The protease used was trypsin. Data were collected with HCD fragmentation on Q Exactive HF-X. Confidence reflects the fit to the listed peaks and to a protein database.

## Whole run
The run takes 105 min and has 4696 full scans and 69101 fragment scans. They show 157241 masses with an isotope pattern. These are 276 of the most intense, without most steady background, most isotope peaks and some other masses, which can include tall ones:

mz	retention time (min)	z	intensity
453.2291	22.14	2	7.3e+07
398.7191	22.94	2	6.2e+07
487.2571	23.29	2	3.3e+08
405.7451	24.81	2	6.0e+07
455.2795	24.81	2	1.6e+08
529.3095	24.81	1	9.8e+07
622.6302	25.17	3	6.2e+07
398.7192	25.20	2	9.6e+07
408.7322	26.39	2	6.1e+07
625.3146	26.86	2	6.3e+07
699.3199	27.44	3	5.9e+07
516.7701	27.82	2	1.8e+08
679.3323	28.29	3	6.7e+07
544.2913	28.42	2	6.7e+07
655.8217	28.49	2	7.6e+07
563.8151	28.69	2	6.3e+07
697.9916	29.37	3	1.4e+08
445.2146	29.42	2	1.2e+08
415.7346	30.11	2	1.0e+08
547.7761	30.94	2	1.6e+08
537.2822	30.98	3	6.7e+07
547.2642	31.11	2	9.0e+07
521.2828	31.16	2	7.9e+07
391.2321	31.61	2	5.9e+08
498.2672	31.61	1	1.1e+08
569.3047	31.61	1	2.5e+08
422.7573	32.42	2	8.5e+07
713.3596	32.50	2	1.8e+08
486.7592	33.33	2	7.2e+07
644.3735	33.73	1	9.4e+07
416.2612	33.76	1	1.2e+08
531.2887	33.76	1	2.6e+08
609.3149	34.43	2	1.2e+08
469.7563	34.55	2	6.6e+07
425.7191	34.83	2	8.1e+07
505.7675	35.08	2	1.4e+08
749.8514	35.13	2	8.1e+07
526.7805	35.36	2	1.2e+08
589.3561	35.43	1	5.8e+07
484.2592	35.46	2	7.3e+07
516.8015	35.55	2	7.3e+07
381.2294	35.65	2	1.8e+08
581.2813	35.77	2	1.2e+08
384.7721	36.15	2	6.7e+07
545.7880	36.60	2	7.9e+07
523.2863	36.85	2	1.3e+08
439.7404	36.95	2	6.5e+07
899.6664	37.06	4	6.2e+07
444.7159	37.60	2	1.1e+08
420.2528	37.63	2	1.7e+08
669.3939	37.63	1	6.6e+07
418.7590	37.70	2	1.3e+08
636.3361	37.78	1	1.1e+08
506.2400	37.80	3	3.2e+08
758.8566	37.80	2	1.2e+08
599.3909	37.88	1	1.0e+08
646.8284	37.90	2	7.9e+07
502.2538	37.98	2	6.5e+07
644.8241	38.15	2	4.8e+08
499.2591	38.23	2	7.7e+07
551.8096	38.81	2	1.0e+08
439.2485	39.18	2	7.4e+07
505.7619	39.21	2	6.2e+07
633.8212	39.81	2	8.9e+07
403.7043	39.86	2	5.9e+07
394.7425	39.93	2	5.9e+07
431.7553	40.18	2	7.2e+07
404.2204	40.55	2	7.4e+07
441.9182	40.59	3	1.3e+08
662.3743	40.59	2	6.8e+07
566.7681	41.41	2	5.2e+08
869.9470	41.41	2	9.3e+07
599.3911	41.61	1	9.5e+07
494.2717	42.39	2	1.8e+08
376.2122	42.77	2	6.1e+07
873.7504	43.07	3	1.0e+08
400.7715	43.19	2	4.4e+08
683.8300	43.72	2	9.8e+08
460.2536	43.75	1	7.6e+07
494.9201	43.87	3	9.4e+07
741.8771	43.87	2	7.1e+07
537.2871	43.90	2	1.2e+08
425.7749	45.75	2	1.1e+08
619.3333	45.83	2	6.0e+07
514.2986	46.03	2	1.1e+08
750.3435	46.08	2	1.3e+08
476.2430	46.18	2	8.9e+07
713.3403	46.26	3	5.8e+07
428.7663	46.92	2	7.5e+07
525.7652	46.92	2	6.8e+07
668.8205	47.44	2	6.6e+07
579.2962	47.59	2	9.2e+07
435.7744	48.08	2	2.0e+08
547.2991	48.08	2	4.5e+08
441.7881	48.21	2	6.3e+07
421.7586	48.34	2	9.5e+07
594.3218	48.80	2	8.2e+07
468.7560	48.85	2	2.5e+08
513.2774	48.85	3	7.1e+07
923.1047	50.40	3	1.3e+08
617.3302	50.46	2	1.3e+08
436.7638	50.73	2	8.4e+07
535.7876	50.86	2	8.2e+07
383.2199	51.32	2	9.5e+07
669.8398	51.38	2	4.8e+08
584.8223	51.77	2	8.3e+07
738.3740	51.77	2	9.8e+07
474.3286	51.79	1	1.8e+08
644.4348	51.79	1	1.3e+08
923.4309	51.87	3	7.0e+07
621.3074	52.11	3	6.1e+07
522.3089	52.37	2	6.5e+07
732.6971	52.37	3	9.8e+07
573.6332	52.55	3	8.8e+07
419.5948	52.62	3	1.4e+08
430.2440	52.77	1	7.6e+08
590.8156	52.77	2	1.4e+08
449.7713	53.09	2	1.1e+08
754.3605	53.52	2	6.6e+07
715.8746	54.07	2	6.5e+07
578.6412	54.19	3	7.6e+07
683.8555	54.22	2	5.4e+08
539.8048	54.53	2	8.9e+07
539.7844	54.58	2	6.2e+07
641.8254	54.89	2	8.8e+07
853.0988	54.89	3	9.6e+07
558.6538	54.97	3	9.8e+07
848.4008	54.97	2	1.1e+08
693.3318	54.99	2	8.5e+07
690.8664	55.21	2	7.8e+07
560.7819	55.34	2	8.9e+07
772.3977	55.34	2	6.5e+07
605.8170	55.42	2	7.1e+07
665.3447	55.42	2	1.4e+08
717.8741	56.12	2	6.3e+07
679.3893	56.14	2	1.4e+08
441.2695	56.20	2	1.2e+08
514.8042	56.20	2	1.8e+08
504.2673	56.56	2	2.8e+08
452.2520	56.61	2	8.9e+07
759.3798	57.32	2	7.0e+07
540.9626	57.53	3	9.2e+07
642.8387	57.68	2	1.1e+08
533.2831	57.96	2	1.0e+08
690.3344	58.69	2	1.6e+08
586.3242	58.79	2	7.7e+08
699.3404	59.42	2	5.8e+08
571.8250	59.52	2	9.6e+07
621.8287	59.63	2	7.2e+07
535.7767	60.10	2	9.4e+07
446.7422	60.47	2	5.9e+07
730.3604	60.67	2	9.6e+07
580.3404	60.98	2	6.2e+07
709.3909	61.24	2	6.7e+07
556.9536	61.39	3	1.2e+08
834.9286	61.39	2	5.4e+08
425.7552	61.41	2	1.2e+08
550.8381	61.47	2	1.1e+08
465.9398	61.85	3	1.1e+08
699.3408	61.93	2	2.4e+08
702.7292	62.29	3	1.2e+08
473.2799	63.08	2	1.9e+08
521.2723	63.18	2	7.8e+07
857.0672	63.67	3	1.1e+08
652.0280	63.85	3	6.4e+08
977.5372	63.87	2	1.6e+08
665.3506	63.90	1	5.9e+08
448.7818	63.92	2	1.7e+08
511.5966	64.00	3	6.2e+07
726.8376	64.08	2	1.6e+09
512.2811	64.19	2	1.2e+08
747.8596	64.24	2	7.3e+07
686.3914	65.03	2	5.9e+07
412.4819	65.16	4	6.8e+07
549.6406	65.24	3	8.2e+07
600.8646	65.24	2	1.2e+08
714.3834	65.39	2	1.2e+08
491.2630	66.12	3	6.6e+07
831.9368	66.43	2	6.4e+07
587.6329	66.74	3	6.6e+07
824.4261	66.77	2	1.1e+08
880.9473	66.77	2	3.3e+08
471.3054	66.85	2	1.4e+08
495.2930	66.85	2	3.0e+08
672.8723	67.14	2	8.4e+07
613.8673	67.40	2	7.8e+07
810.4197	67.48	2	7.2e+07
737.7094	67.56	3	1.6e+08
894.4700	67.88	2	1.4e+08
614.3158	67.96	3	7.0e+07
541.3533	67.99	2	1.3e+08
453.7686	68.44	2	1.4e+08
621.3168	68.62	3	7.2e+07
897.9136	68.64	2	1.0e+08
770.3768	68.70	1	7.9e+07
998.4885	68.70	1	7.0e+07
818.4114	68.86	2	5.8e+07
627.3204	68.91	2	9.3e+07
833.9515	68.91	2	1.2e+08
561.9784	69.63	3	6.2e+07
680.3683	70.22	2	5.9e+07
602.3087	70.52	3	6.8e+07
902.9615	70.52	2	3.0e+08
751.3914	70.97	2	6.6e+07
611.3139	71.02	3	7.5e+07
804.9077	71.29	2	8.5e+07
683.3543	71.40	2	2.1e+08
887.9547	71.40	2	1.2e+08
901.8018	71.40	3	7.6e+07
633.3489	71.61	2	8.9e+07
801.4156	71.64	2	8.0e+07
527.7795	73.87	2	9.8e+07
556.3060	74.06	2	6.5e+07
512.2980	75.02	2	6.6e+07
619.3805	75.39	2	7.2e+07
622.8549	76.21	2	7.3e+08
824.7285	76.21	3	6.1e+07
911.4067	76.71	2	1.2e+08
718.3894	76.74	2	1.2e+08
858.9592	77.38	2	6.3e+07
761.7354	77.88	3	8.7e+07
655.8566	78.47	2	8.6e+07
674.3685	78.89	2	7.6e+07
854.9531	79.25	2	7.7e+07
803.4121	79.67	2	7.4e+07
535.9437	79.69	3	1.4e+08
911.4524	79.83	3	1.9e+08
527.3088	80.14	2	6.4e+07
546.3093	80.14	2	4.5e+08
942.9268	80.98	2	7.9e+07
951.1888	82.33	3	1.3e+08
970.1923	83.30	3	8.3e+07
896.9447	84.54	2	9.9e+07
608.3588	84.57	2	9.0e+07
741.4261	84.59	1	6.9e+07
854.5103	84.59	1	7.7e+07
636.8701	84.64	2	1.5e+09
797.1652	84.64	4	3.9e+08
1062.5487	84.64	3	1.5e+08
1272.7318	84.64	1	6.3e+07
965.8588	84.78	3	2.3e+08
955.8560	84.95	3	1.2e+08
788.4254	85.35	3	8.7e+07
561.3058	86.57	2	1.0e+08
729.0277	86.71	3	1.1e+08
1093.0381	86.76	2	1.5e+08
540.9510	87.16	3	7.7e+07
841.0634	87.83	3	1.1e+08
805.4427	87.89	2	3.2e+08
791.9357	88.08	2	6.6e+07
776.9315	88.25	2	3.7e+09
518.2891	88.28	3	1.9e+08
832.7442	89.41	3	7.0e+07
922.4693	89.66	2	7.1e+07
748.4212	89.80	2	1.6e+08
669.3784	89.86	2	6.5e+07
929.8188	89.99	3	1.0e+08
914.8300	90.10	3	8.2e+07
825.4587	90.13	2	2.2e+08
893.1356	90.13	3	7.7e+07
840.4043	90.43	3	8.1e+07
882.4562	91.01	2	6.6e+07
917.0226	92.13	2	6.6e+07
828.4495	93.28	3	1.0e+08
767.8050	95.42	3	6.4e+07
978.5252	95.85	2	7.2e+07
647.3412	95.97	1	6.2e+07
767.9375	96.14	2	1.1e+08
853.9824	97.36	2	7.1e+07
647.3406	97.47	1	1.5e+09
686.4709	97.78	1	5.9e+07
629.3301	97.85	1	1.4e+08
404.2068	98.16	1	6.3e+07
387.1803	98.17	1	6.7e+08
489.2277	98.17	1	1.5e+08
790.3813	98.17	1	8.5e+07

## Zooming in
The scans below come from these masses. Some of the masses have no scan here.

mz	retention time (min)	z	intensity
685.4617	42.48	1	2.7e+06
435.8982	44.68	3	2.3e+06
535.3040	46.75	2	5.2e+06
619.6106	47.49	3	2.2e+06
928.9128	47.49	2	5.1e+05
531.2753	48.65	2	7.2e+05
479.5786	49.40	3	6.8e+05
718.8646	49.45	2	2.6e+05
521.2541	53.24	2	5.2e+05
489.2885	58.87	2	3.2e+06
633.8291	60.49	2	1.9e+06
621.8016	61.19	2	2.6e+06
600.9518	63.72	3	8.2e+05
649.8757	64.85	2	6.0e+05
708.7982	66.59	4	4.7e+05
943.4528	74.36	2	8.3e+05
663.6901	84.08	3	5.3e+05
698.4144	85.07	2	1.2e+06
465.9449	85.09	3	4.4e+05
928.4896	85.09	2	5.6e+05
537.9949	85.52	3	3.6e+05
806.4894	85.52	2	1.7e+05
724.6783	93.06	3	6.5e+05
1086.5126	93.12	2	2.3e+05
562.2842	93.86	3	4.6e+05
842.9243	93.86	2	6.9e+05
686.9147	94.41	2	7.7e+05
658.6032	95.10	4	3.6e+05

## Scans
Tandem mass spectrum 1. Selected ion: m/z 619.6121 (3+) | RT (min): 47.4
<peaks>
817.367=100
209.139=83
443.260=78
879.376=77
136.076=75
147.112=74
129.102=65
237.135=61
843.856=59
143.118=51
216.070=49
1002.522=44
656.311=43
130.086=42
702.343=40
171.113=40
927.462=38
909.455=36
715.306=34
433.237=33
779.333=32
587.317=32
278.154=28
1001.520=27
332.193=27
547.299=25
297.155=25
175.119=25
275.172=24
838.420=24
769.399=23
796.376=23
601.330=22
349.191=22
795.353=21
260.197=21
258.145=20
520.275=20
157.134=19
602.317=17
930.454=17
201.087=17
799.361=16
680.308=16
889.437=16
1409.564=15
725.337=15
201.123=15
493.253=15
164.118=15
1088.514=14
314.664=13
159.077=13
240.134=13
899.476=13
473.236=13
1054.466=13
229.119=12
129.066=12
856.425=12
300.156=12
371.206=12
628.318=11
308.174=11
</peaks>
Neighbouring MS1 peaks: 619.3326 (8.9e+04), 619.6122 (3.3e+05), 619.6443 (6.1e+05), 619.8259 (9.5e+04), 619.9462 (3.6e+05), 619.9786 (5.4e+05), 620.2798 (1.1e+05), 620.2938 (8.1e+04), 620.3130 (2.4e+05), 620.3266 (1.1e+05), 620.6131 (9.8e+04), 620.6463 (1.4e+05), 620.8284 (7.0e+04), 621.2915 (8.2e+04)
Peak annotations:
y1 +K: 147.11
y2 +M: 278.15
y3 +A: 349.19
y6 +MAE: 680.31
y12^2+: 715.31
y13^2+ +Q: 779.33
y14^2+ +E: 843.86
y15^2+ +A: 879.38
b2 +VA: 171.11
b3 +E: 300.16
y1-H2O: 129.10
y1-NH3: 130.09
a2: 143.12
immonium Y: 136.08
Possible sequences:
* VAEQAERYDDMAEAMK (0.99)

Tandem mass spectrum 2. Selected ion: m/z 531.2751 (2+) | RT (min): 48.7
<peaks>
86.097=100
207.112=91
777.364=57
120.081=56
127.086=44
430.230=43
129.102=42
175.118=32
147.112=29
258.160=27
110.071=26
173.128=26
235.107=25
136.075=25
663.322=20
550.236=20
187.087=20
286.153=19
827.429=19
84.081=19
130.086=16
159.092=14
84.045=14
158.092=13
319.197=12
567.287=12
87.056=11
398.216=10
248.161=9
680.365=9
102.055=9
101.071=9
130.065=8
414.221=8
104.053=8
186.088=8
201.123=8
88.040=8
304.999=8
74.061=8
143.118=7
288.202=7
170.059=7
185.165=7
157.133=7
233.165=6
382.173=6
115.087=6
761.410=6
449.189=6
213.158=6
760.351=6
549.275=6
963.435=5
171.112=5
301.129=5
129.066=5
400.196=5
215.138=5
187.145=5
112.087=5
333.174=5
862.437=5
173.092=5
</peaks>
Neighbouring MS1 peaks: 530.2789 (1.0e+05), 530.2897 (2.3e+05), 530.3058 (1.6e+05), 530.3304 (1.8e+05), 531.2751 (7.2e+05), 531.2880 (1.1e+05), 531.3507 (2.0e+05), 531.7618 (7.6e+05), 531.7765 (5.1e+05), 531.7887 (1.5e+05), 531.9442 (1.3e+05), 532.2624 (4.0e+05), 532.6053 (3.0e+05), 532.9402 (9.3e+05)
Peak annotations:
y1 +K: 147.11
y3 +GE: 333.17
y4 +P: 430.23
y5 +H: 567.29
y6 +L: 680.37
y7 +F: 827.43
y7^2+: 414.22
b2 +SF: 235.11
b3 +F: 382.17
y1-H2O: 129.10
y1-NH3: 130.09
y5-H2O: 549.28
a2: 207.11
internal-FLH: 398.22
immonium E-H2O: 84.05
immonium K-NH3: 84.08
immonium L/I: 86.10
immonium E: 102.06
immonium H: 110.07
immonium F: 120.08
Possible sequences:
* SFFLHPGEK (0.99)
Likely co-fragmented peptide: VWNLTNC(+57.02)R/2 at m/z 531.76, with y1 175.12, b2 286.15, b3 400.20, y3 449.19, y4 550.24, y5 663.32, y6 777.36, y7 963.44

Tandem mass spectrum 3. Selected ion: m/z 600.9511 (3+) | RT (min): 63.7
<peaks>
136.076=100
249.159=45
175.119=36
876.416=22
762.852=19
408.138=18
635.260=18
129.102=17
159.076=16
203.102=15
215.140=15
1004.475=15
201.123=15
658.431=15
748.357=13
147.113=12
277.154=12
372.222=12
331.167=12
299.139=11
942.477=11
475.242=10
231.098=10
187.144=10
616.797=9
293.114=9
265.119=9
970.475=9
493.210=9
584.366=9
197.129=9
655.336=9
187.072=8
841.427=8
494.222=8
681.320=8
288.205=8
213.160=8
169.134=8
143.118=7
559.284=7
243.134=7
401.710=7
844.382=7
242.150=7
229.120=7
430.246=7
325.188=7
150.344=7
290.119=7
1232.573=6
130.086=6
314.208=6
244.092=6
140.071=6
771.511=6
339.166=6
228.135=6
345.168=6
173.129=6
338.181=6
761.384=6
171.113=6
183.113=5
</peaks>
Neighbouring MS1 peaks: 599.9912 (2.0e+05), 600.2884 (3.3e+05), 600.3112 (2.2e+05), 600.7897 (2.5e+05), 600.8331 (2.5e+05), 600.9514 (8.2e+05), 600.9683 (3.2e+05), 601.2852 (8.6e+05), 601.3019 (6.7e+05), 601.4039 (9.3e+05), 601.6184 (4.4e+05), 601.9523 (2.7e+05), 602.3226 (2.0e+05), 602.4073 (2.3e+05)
Peak annotations: nothing assigned
Possible sequences: unknown

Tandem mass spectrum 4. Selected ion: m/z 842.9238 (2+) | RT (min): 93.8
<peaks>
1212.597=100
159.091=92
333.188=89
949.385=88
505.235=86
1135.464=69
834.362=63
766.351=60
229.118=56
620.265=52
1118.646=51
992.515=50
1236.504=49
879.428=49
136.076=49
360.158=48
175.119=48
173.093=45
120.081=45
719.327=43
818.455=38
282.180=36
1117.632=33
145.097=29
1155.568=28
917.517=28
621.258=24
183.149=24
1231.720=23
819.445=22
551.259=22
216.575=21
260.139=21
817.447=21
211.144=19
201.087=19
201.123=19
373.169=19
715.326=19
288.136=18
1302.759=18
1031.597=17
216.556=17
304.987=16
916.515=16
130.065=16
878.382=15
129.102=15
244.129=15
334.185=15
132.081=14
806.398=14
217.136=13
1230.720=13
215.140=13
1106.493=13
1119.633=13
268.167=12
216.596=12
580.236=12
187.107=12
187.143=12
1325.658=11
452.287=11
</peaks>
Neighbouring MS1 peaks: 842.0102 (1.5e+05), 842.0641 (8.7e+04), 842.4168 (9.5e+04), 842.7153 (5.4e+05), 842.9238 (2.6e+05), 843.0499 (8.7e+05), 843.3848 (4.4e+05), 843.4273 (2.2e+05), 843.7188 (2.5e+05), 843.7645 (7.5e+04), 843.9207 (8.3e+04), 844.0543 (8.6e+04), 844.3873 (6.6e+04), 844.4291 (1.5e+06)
Peak annotations:
y1 +R: 175.12
y5: 551.26
y7 +SQ: 766.35
y8 +I: 879.43
y9 +L: 992.52
y10 +Y: 1155.57
y11 +G: 1212.60
b2 +ID: 229.12
b3 +M: 360.16
a2: 201.12
immonium F: 120.08
immonium Y: 136.08
Possible sequences:
* IDMIGYLISQGFGDR (0.99)

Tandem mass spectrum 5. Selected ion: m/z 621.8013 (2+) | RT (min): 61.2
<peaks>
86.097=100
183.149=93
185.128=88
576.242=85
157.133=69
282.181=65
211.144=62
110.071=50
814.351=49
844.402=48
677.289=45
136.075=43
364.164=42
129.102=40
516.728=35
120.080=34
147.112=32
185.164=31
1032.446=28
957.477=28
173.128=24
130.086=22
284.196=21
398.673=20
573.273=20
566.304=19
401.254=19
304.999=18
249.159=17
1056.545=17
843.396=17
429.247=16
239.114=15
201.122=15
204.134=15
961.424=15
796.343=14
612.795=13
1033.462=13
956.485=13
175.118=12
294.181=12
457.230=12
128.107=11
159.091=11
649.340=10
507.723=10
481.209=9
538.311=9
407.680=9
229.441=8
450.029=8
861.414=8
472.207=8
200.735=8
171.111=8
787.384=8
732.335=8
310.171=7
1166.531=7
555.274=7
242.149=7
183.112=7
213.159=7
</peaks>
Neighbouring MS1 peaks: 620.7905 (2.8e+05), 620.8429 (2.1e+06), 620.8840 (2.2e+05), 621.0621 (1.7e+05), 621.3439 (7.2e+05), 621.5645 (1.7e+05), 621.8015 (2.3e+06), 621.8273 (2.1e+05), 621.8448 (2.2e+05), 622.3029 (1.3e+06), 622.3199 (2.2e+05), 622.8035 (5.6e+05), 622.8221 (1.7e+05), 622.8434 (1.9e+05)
Peak annotations:
y1 +K: 147.11
y2 +G: 204.13
y3 +C(+57.02): 364.16
y5 +PD: 576.24
y6 +T: 677.29
y7 +H: 814.35
y7^2+: 407.68
y8 +F: 961.42
y8^2+: 481.21
y9 +A: 1032.45
y9^2+: 516.73
y10^2+ +L: 573.27
b2 +PL: 211.14
b3 +A: 282.18
b4 +F: 429.25
b5 +H: 566.30
y1-H2O: 129.10
y1-NH3: 130.09
y7-H2O: 796.34
y7-H2O^2+: 398.67
y8-H2O^2+: 472.21
y9-H2O^2+: 507.72
b6-H2O: 649.34
b8-H2O: 861.41
a2: 183.15
a4: 401.25
a5: 538.31
p-H2O^2+: 612.80
internal-LA-CO: 157.13
internal-LA: 185.13
internal-HT: 239.11
immonium L/I: 86.10
immonium H: 110.07
immonium F: 120.08
Possible sequences:
* PLAFHTPDC(+57.02)GK (0.99)

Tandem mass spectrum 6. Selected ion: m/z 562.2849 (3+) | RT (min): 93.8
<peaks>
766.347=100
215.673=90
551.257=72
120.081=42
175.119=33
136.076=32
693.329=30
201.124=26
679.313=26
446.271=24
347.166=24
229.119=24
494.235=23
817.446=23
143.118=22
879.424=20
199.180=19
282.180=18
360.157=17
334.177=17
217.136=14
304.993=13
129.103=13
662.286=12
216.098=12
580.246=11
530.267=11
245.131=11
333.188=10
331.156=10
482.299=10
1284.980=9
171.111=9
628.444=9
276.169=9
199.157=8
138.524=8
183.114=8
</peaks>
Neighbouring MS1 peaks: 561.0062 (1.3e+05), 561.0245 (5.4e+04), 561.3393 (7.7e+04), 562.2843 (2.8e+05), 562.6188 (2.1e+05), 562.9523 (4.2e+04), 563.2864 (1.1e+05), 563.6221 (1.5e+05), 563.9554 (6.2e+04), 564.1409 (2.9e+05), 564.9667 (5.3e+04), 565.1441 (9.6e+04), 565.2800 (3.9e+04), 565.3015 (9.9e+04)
The same neutral mass as scan 4, in a different charge state and at about the same time. The peaks in common include that scan's b2, b3, y1, y5, y7 and y8.
Peak annotations:
y1 +R: 175.12
y3 +GD: 347.17
y4 +F: 494.24
y5 +G: 551.26
y6 +Q: 679.31
y7 +S: 766.35
y8 +I: 879.42
b2 +ID: 229.12
b3 +M: 360.16
b5 +IG: 530.27
b6 +Y: 693.33
y6-NH3: 662.29
y6-H2O^2+: 331.16
a2: 201.12
internal-IG-CO: 143.12
internal-IG: 171.11
internal-SQ: 216.10
internal-MI-CO: 217.14
internal-MI: 245.13
internal-IGY: 334.18
immonium F: 120.08
immonium Y: 136.08
Possible sequences:
* IDMIGYLISQGFGDR (0.99)

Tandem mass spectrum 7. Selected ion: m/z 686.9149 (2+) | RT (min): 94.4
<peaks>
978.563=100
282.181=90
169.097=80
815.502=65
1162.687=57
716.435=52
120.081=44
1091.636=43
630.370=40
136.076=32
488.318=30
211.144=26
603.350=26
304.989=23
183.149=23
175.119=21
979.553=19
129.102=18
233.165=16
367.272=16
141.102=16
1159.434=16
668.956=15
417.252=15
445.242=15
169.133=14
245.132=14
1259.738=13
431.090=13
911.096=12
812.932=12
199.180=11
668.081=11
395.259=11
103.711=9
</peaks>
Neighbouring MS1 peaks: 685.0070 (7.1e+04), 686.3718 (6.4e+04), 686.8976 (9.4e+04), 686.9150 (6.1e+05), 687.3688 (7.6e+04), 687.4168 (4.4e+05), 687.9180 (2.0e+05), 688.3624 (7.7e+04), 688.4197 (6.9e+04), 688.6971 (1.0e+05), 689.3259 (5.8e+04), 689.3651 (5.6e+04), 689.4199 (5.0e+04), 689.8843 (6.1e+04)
Peak annotations:
y1 +R: 175.12
y4 +SII: 488.32
y5 +D: 603.35
y6 +I: 716.44
y7 +V: 815.50
y8 +Y: 978.56
y9 +L: 1091.64
y10 +A: 1162.69
y11 +P: 1259.74
y11^2+: 630.37
b2 +IP: 211.14
b3 +A: 282.18
b4 +L: 395.26
a2: 183.15
a4: 367.27
internal-PA-CO: 141.10
internal-PA: 169.10
internal-PALY: 445.24
immonium Y: 136.08
Possible sequences:
* IPALYVIDSIIR (0.99)

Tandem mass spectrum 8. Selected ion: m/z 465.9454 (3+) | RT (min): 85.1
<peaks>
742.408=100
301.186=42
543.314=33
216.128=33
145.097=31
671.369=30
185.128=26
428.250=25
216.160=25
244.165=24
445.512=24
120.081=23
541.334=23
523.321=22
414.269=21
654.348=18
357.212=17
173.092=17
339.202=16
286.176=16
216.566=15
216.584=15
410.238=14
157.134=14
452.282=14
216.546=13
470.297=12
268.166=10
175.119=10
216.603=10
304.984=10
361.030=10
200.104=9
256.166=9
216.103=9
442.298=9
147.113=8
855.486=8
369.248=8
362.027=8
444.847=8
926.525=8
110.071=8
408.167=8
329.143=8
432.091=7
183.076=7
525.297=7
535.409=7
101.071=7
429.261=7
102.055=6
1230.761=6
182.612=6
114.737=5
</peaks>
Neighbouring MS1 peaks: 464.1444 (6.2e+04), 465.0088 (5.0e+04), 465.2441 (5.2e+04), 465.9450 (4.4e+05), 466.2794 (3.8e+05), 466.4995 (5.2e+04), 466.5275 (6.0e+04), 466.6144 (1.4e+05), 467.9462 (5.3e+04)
Peak annotations:
y1 +K: 147.11
y2 +P: 244.17
y3 +G: 301.19
y4 +L: 414.27
y5 +E: 543.31
y6 +Q: 671.37
y7 +A: 742.41
y8 +I: 855.49
y8^2+: 428.25
y9 +A: 926.53
b2 +TA: 173.09
b3 +L: 286.18
b4 +A: 357.21
b5 +L: 470.30
b6 +A: 541.33
y5-H2O: 525.30
y6-NH3: 654.35
b3-H2O: 268.17
b4-H2O: 339.20
b5-H2O: 452.28
b6-H2O: 523.32
a2: 145.10
internal-AL-CO: 157.13
internal-AL: 185.13
internal-AQ: 200.10
internal-ALA: 256.17
internal-AQE: 329.14
internal-ALAL: 369.25
immonium Q: 101.07
immonium E: 102.06
Possible sequences:
* TALALAIAQELGPK (0.99)

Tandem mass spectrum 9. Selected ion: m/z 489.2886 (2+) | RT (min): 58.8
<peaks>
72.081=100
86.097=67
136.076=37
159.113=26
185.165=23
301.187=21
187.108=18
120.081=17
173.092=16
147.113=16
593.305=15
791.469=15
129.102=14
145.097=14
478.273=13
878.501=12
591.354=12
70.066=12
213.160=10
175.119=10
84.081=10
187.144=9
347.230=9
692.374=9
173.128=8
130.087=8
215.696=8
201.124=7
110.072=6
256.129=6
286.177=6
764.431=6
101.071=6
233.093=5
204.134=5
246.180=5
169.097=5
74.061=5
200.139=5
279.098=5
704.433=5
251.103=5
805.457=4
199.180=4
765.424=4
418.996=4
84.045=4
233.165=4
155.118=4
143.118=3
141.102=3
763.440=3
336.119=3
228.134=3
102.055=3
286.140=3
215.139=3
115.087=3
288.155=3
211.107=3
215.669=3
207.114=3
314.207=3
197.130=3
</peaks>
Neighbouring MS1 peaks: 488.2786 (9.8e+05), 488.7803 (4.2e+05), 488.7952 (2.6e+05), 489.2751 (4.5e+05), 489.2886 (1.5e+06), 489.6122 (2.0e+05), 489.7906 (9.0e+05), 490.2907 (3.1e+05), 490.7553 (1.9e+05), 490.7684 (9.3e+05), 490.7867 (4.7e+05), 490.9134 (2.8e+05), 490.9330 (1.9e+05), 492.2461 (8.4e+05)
Peak annotations:
y1 +K: 147.11
y2 +V: 246.18
y3 +T: 347.23
y4 +M: 478.27
y5 +L: 591.35
y6 +L: 704.43
y7 +S: 791.47
y8 +S: 878.50
b2 +VS: 187.11
y1-H2O: 129.10
y1-NH3: 130.09
b2-H2O: 169.10
b3-H2O: 256.13
a2: 159.11
internal-SL-CO: 173.13
internal-SL: 201.12
internal-MT: 233.09
internal-SSL: 288.16
internal-SLL: 314.21
immonium V: 72.08
immonium T: 74.06
immonium K-NH3: 84.08
immonium L/I: 86.10
Possible sequences:
* VSSLLMTVK (0.99)

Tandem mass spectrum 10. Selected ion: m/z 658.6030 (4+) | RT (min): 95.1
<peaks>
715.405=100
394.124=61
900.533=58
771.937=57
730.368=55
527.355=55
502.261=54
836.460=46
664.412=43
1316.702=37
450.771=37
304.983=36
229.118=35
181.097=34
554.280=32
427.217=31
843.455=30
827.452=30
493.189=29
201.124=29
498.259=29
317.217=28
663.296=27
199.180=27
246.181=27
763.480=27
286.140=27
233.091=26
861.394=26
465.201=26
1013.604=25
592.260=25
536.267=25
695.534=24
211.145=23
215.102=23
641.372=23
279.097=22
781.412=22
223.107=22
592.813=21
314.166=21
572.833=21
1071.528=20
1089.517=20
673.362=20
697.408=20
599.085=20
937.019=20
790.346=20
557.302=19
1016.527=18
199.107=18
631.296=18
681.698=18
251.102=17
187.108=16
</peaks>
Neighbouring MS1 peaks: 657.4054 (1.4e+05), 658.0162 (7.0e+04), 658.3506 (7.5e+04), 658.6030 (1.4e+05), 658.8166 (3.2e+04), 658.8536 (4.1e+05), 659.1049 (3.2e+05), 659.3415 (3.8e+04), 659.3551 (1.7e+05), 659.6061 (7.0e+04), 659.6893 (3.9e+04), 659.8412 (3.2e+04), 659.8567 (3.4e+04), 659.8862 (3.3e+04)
Peak annotations:
y2 +VK: 246.18
y3 +A: 317.22
y5 +PL: 527.36
y6 +H: 664.41
y7 +V: 763.48
y8 +H: 900.53
y8^2+: 450.77
y10^2+ +MI: 572.83
y12 +GD: 1316.70
y13^2+ +I: 715.41
y14^2+ +L: 771.94
y15^2+ +E: 836.46
b2 +YD: 279.10
b3 +D: 394.12
b4 +V: 493.19
b5 +V: 592.26
b6 +A: 663.30
b8 +PT: 861.39
b10 +VE: 1089.52
y15-H2O^2+: 827.45
a2: 251.10
internal-PT-H2O: 181.10
internal-DV-CO: 187.11
internal-PT: 199.11
internal-TV: 201.12
internal-PL: 211.15
internal-DV: 215.10
internal-VE: 229.12
internal-IGD: 286.14
internal-PTVE: 427.22
Possible sequences:
* YDDVVAPTVELIGDMIHVHPLAVK (0.99)

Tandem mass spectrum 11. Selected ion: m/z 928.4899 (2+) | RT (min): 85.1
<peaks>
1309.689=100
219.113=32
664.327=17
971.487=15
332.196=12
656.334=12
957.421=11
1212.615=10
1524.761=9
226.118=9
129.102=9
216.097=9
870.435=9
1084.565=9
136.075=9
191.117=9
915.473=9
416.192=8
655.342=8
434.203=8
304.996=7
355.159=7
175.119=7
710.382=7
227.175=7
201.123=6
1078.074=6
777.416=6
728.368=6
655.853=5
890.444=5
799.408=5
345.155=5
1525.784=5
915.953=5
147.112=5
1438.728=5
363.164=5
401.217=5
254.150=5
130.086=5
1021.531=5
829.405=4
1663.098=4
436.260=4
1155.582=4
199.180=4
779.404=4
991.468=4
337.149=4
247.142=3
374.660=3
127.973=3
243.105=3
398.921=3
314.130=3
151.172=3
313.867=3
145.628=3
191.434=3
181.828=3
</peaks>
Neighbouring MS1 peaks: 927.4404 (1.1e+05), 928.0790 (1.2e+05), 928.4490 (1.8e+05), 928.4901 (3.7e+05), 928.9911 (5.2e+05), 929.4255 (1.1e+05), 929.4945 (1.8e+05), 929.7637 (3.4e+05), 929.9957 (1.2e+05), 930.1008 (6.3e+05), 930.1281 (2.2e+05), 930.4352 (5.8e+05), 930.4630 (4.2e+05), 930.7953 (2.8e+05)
Peak annotations:
y1 +R: 175.12
y5: 728.37
y6 +A: 799.41
y7 +A: 870.44
y8 +T: 971.49
y9 +L: 1084.57
y11 +GA: 1212.62
y12 +P: 1309.69
y12^2+: 655.34
y14 +SQ: 1524.76
b2 +FA: 219.11
b3 +I: 332.20
y13-H2O^2+: 710.38
b4-H2O: 401.22
a2: 191.12
internal-IS: 201.12
internal-SQ: 216.10
internal-QP: 226.12
immonium Y: 136.08
Possible sequences:
* FAISQPGALTAALNYYR (0.99)

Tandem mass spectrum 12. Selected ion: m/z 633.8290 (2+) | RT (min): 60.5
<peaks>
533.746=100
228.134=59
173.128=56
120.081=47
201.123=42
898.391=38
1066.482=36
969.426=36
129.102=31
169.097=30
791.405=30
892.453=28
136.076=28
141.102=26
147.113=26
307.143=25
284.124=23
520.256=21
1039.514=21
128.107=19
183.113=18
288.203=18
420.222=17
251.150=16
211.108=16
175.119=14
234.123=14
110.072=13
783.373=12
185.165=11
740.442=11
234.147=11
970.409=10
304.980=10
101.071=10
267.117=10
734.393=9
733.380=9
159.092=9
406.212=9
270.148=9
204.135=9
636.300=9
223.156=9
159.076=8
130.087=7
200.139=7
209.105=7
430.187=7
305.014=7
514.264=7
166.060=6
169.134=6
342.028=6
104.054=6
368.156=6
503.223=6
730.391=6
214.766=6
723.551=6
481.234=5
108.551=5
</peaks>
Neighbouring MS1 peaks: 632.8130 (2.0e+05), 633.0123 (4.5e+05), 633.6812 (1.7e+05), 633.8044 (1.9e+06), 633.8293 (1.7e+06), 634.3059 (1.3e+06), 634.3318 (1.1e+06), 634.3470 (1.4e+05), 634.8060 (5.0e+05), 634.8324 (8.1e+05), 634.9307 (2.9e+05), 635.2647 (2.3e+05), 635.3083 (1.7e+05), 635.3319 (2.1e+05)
Peak annotations:
y1 +K: 147.11
y2 +C(+57.02): 307.14
y3 +V: 406.21
y4 +N: 520.26
y6 +TL: 734.39
y7 +G: 791.41
y8 +T: 892.45
y9 +F: 1039.51
b2 +IN: 228.13
y1-H2O: 129.10
y1-NH3: 130.09
y4-NH3: 503.22
b2-NH3: 211.11
a2: 200.14
immonium F: 120.08
Possible sequences:
* INFTGTLNVC(+57.02)K (0.99)

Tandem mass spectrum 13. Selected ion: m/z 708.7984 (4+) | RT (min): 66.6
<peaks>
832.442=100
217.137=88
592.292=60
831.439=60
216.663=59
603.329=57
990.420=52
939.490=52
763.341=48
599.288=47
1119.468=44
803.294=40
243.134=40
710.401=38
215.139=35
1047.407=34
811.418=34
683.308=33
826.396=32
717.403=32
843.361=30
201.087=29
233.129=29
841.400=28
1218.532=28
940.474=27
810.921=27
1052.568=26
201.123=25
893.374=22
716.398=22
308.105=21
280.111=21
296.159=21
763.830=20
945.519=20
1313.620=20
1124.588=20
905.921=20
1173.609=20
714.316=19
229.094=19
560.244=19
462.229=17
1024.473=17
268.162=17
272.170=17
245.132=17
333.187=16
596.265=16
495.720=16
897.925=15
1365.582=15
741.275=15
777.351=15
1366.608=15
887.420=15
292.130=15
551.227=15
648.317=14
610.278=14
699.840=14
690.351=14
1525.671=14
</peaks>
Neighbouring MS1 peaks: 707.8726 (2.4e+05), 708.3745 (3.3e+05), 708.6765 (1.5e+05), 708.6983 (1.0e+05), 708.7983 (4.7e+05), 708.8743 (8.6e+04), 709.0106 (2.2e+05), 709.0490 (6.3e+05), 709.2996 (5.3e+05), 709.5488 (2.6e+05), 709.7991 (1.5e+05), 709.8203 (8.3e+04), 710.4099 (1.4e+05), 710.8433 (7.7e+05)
Peak annotations: nothing assigned
Possible sequences: not identified

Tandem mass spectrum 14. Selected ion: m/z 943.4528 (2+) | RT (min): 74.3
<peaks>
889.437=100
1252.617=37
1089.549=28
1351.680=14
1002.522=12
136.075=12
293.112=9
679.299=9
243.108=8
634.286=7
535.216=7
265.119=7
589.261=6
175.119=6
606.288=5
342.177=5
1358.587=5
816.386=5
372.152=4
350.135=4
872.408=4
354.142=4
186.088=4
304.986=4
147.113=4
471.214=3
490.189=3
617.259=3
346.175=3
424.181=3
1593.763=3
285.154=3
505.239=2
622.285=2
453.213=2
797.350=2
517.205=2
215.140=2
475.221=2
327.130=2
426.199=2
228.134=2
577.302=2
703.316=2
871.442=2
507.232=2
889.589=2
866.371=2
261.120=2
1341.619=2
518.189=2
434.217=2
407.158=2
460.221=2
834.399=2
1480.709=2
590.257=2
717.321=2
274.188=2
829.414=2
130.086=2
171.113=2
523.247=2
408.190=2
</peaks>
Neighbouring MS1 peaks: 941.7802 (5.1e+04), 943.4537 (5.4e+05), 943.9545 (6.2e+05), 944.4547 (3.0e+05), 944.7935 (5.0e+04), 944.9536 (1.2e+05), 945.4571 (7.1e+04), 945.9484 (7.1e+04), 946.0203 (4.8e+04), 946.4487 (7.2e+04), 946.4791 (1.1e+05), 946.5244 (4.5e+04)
Peak annotations: nothing assigned
Possible sequences: none found

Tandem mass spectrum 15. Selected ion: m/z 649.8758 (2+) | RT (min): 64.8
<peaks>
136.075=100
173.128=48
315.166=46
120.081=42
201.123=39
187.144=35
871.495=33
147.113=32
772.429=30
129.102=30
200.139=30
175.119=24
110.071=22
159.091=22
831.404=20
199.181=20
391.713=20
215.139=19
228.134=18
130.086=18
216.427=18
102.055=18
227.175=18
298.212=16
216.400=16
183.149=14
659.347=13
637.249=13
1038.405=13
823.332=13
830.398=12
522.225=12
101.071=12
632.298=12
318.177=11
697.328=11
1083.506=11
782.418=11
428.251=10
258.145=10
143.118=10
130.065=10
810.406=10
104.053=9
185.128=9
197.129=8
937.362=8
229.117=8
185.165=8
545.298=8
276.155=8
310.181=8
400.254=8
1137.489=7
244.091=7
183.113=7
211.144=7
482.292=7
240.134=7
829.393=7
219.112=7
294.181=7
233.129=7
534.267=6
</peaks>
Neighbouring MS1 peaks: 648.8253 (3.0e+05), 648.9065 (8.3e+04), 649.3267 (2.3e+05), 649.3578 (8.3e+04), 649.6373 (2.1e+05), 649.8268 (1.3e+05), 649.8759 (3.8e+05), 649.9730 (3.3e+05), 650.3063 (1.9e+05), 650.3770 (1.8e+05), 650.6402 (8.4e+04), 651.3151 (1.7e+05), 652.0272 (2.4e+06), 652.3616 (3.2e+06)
Peak annotations:
y1 +K: 147.11
y3 +NG: 318.18
y5 +NL: 545.30
y6 +N: 659.35
y7 +I: 772.43
y8 +V: 871.50
b2 +SL: 201.12
b3 +N: 315.17
b4 +I: 428.25
y1-H2O: 129.10
y1-NH3: 130.09
b2-H2O: 183.11
a2: 173.13
a4: 400.25
Possible sequences:
* SLNIVINNLNGK (0.99)

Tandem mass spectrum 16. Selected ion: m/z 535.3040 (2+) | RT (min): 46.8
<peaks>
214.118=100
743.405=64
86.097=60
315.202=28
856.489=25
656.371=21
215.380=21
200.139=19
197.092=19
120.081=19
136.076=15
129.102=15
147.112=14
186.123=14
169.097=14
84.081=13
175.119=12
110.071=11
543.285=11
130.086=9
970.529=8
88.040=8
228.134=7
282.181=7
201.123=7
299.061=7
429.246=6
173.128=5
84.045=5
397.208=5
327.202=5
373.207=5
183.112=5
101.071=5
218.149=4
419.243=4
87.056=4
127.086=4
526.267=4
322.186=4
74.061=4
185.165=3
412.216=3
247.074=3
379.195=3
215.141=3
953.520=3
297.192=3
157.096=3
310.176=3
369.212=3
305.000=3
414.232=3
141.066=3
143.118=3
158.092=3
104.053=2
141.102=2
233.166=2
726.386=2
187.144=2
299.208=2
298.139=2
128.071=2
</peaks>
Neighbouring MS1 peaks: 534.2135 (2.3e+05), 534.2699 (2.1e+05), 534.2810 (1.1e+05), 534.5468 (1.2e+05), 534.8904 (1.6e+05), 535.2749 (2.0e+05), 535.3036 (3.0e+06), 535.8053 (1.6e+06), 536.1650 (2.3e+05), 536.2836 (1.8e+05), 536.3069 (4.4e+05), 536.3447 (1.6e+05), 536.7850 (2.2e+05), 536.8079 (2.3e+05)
Peak annotations:
y1 +K: 147.11
y2 +A: 218.15
y3 +P: 315.20
y4 +N: 429.25
y5 +N: 543.29
y6 +L: 656.37
y7 +S: 743.41
y8 +I: 856.49
y9 +N: 970.53
b2 +VN: 214.12
b3 +I: 327.20
b4 +S: 414.23
y1-H2O: 129.10
y1-NH3: 130.09
y2-H2O: 200.14
y2-NH3: 201.12
y3-H2O: 297.19
y4-NH3: 412.22
y5-NH3: 526.27
b2-NH3: 197.09
b3-NH3: 310.18
b4-NH3: 397.21
a2: 186.12
a3: 299.21
internal-PA-CO: 141.10
internal-PA: 169.10
internal-NI: 228.13
immonium K-NH3: 84.08
immonium L/I: 86.10
immonium N: 87.06
Possible sequences:
* VNISLNNPAK (0.99)

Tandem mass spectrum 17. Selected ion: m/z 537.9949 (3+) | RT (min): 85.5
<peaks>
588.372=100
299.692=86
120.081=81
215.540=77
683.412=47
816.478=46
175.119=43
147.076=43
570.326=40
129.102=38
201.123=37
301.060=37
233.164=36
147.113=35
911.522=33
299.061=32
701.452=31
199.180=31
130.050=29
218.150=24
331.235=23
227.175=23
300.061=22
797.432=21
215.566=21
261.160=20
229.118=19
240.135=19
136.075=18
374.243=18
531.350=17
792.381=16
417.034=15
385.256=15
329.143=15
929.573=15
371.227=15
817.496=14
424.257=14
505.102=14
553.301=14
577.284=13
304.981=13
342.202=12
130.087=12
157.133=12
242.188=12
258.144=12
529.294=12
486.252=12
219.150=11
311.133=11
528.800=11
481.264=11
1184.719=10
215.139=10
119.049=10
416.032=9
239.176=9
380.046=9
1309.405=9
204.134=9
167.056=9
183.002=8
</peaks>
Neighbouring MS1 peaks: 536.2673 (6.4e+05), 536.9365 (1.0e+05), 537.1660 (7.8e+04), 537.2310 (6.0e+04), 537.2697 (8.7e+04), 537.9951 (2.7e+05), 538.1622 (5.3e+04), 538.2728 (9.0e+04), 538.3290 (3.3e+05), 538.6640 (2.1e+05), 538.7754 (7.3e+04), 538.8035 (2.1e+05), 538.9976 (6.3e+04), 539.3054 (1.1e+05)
Peak annotations:
y1 +K: 147.11
y2 +A: 218.15
y3 +L: 331.24
y5 +SL: 531.35
y6 +G: 588.37
y7 +L: 701.45
y8 +D: 816.48
y9 +L: 929.57
b2 +IK: 242.19
b3 +E: 371.23
b5 +QA: 570.33
b6 +I: 683.41
b6^2+: 342.20
b8 +LD: 911.52
y1-H2O: 129.10
y1-NH3: 130.09
y2-NH3: 201.12
b5-NH3: 553.30
internal-LGS-H2O: 240.14
internal-LGS: 258.14
internal-EQA-H2O: 311.13
internal-EQA: 329.14
Possible sequences:
* IKEQAILDLGSLLAK (0.99)

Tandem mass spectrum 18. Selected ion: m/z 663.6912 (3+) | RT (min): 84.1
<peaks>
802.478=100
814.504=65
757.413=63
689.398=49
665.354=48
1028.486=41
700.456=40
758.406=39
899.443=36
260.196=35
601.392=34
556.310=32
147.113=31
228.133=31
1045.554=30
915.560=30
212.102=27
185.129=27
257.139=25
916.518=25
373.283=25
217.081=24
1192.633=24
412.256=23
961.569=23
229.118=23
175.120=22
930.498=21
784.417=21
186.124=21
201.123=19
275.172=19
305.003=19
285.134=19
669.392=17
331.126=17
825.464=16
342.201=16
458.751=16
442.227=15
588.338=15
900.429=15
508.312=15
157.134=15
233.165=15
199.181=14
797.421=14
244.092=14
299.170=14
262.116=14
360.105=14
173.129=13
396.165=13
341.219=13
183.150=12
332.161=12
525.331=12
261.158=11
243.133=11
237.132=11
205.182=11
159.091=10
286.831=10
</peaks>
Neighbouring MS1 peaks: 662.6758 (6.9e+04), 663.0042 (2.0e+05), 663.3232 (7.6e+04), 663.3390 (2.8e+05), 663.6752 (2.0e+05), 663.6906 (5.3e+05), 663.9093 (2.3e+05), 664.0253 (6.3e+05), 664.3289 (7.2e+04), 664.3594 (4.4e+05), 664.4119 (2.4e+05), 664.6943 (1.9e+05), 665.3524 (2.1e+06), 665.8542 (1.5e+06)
Peak annotations:
y1 +K: 147.11
y2 +L: 260.20
y3 +I: 373.28
y5 +DI: 601.39
y6 +V: 700.46
y7 +N: 814.50
y8 +F: 961.57
b5: 556.31
b6 +I: 669.39
b7 +D: 784.42
b8 +D: 899.44
b9 +E: 1028.49
internal-ALN: 299.17
internal-DII: 342.20
internal-DDE: 360.11
internal-NVDI: 442.23
Possible sequences:
* KALNEIDDEFNVDIILK (0.99)
Likely co-fragmented peptide: LAINILTTIQAR/2 at m/z 663.91, with y1 175.12, b2 185.13, b4 412.26, y6 689.40, y7 802.48, y8 915.56

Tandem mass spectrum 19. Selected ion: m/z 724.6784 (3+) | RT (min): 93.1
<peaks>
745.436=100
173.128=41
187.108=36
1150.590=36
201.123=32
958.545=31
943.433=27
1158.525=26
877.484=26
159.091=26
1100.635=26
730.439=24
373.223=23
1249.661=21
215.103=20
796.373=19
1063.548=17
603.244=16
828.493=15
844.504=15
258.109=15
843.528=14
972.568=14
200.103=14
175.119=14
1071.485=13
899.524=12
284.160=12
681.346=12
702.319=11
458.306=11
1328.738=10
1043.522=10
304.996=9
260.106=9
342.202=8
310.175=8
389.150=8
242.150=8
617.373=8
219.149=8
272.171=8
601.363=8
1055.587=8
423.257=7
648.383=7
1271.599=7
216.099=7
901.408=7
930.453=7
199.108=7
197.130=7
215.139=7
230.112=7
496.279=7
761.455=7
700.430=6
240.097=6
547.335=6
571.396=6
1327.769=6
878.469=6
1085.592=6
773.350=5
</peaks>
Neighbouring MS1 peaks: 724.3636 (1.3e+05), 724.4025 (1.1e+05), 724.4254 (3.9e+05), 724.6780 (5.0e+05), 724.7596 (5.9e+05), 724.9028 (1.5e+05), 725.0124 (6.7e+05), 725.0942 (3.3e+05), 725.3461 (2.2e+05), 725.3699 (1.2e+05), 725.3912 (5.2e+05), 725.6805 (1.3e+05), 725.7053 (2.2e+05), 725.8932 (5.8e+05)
Peak annotations:
y2 +YK: 310.18
y3 +L: 423.26
y5 +EE: 681.35
y6 +D: 796.37
y7 +F: 943.43
y9 +SQ: 1158.53
b2 +DV: 215.10
b5 +MQE: 603.24
b6 +V: 702.32
b7 +A: 773.35
b8 +Q: 901.41
a2: 187.11
internal-MQE: 389.15
Possible sequences:
* DVMQEVAQLSQFDEELYK (0.99)
Likely co-fragmented peptide: TPPTVPMDYSWAQELGLIR/3 at m/z 725.37, with y1 175.12, b2 199.11, y4 458.31, b5 496.28, y5 571.40, y6 700.43, y7 828.49

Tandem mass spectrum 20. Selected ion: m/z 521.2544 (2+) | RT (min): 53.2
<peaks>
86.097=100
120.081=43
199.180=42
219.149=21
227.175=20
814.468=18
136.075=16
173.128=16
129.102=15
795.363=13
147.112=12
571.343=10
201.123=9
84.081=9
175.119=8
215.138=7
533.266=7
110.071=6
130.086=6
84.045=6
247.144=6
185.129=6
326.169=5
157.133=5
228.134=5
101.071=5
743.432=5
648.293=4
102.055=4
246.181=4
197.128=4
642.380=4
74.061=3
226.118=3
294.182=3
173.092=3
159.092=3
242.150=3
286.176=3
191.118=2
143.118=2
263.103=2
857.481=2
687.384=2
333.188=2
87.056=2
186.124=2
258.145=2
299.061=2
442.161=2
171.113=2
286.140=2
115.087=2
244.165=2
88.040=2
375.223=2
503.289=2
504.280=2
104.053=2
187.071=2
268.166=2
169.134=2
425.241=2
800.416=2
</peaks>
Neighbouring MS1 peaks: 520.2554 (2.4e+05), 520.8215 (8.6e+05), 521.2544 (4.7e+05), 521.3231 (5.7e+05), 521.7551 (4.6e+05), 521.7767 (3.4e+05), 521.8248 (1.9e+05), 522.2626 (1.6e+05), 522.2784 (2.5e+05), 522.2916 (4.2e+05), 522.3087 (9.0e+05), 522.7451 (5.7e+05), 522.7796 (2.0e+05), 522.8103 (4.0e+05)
Peak annotations:
y1 +R: 175.12
y3 +TG: 333.19
y5 +AE: 533.27
y6 +D: 648.29
y7 +F: 795.36
b2 +FV: 247.14
a2: 219.15
immonium T: 74.06
immonium E-H2O: 84.05
immonium D: 88.04
immonium E: 102.06
immonium F: 120.08
Possible sequences:
* FVFDAETGR (0.99)

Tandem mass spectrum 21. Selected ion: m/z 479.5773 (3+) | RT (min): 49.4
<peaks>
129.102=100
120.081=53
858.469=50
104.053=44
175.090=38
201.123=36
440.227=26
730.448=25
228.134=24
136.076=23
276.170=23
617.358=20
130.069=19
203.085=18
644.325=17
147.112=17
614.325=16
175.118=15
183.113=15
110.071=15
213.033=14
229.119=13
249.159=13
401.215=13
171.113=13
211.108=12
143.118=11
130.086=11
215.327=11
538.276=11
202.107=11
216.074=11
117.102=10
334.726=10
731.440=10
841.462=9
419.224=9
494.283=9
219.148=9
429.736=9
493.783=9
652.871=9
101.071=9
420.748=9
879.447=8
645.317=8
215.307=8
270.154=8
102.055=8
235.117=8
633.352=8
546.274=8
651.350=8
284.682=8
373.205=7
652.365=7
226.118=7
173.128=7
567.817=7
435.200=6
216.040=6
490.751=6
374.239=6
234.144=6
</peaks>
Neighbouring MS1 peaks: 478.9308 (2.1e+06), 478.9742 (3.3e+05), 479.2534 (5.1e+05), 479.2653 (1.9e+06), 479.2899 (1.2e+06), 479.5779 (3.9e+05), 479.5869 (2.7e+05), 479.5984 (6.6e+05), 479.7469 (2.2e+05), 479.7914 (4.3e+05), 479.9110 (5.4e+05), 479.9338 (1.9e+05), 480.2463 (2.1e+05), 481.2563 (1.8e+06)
Peak annotations:
y1 +R: 175.12
y3 +PE: 401.22
y4 +H: 538.28
y5 +L: 651.35
y7 +PM: 879.45
y7^2+: 440.23
y8^2+ +T: 490.75
b2 +EV: 229.12
y5-H2O: 633.35
y9-H2O^2+: 546.27
b2-H2O: 211.11
a1: 102.06
a2: 201.12
immonium M: 104.05
immonium H: 110.07
Possible sequences:
* EVVETPMLHPER (0.99)

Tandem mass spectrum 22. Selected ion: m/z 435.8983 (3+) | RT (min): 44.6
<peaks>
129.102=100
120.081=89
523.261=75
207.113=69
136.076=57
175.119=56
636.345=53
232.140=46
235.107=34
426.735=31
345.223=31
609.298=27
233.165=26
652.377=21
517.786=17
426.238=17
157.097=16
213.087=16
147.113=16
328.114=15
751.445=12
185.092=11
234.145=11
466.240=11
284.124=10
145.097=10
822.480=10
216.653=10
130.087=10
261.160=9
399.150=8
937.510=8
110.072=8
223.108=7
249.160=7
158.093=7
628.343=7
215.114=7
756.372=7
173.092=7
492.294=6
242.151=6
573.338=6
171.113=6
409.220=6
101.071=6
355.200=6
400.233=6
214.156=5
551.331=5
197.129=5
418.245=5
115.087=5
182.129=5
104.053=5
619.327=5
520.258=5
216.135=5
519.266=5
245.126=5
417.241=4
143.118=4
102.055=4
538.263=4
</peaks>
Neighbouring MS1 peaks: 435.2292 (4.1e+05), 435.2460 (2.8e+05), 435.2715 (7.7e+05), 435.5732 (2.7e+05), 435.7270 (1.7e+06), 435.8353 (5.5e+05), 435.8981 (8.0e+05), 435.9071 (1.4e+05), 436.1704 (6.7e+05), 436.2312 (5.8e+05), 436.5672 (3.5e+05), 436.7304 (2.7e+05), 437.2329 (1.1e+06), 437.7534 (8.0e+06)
Peak annotations: nothing assigned
Possible sequences: no reliable match

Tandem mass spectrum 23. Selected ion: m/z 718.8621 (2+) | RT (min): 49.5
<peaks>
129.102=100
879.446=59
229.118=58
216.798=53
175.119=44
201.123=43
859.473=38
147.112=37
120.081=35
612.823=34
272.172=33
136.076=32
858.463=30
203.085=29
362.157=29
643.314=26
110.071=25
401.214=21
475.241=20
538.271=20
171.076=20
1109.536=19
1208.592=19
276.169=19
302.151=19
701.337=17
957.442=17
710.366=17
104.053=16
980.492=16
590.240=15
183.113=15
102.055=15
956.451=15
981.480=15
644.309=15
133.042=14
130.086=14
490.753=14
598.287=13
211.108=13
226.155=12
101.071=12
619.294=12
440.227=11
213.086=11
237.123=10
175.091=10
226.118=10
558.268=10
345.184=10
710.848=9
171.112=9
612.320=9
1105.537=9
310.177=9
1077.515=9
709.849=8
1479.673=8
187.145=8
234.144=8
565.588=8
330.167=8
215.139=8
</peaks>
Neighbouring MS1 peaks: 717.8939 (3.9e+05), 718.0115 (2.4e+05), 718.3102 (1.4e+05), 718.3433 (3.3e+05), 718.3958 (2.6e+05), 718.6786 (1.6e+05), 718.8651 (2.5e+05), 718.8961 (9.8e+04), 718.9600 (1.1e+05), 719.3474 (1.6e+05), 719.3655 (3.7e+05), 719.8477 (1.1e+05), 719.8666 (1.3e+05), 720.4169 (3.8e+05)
The same neutral mass as scan 21, at another charge and at about the same time. Recurring here: that scan's b2, y1, y3, y4, y7, y7^2+ and y8^2+.
Peak annotations:
y1 +R: 175.12
y3 +PE: 401.21
y4 +H: 538.27
y7 +PML: 879.45
y7^2+: 440.23
y8 +T: 980.49
y8^2+: 490.75
y9 +E: 1109.54
y10 +V: 1208.59
b2 +EV: 229.12
b5 +VET: 558.27
b2-H2O: 211.11
b3-H2O: 310.18
a1: 102.06
a2: 201.12
p-H2O^2+: 709.85
internal-VET: 330.17
immonium M: 104.05
immonium H: 110.07
Possible sequences:
* EVVETPMLHPER (0.99)

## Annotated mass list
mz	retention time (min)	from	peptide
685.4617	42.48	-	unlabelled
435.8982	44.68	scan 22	unlabelled
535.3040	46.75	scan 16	VNISLNNPAK
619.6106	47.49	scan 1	VAEQAERYDDMAEAMK
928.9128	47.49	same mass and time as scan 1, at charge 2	VAEQAERYDDMAEAMK
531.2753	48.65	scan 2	SFFLHPGEK
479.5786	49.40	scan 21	EVVETPMLHPER
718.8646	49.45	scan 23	EVVETPMLHPER
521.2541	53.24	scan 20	FVFDAETGR
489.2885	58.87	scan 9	VSSLLMTVK
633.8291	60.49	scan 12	INFTGTLNVC(+57.02)K
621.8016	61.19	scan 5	PLAFHTPDC(+57.02)GK
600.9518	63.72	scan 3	unlabelled
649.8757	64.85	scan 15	SLNIVINNLNGK
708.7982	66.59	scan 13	unlabelled
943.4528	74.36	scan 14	unlabelled
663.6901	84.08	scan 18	KALNEIDDEFNVDIILK
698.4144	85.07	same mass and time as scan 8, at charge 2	TALALAIAQELGPK
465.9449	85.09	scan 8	TALALAIAQELGPK
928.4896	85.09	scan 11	FAISQPGALTAALNYYR
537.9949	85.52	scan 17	IKEQAILDLGSLLAK
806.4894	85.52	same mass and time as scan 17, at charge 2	IKEQAILDLGSLLAK
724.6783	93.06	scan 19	DVMQEVAQLSQFDEELYK
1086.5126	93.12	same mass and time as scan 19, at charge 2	DVMQEVAQLSQFDEELYK
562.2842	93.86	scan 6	IDMIGYLISQGFGDR
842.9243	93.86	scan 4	IDMIGYLISQGFGDR
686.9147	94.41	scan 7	IPALYVIDSIIR
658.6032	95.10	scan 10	YDDVVAPTVELIGDMIHVHPLAVK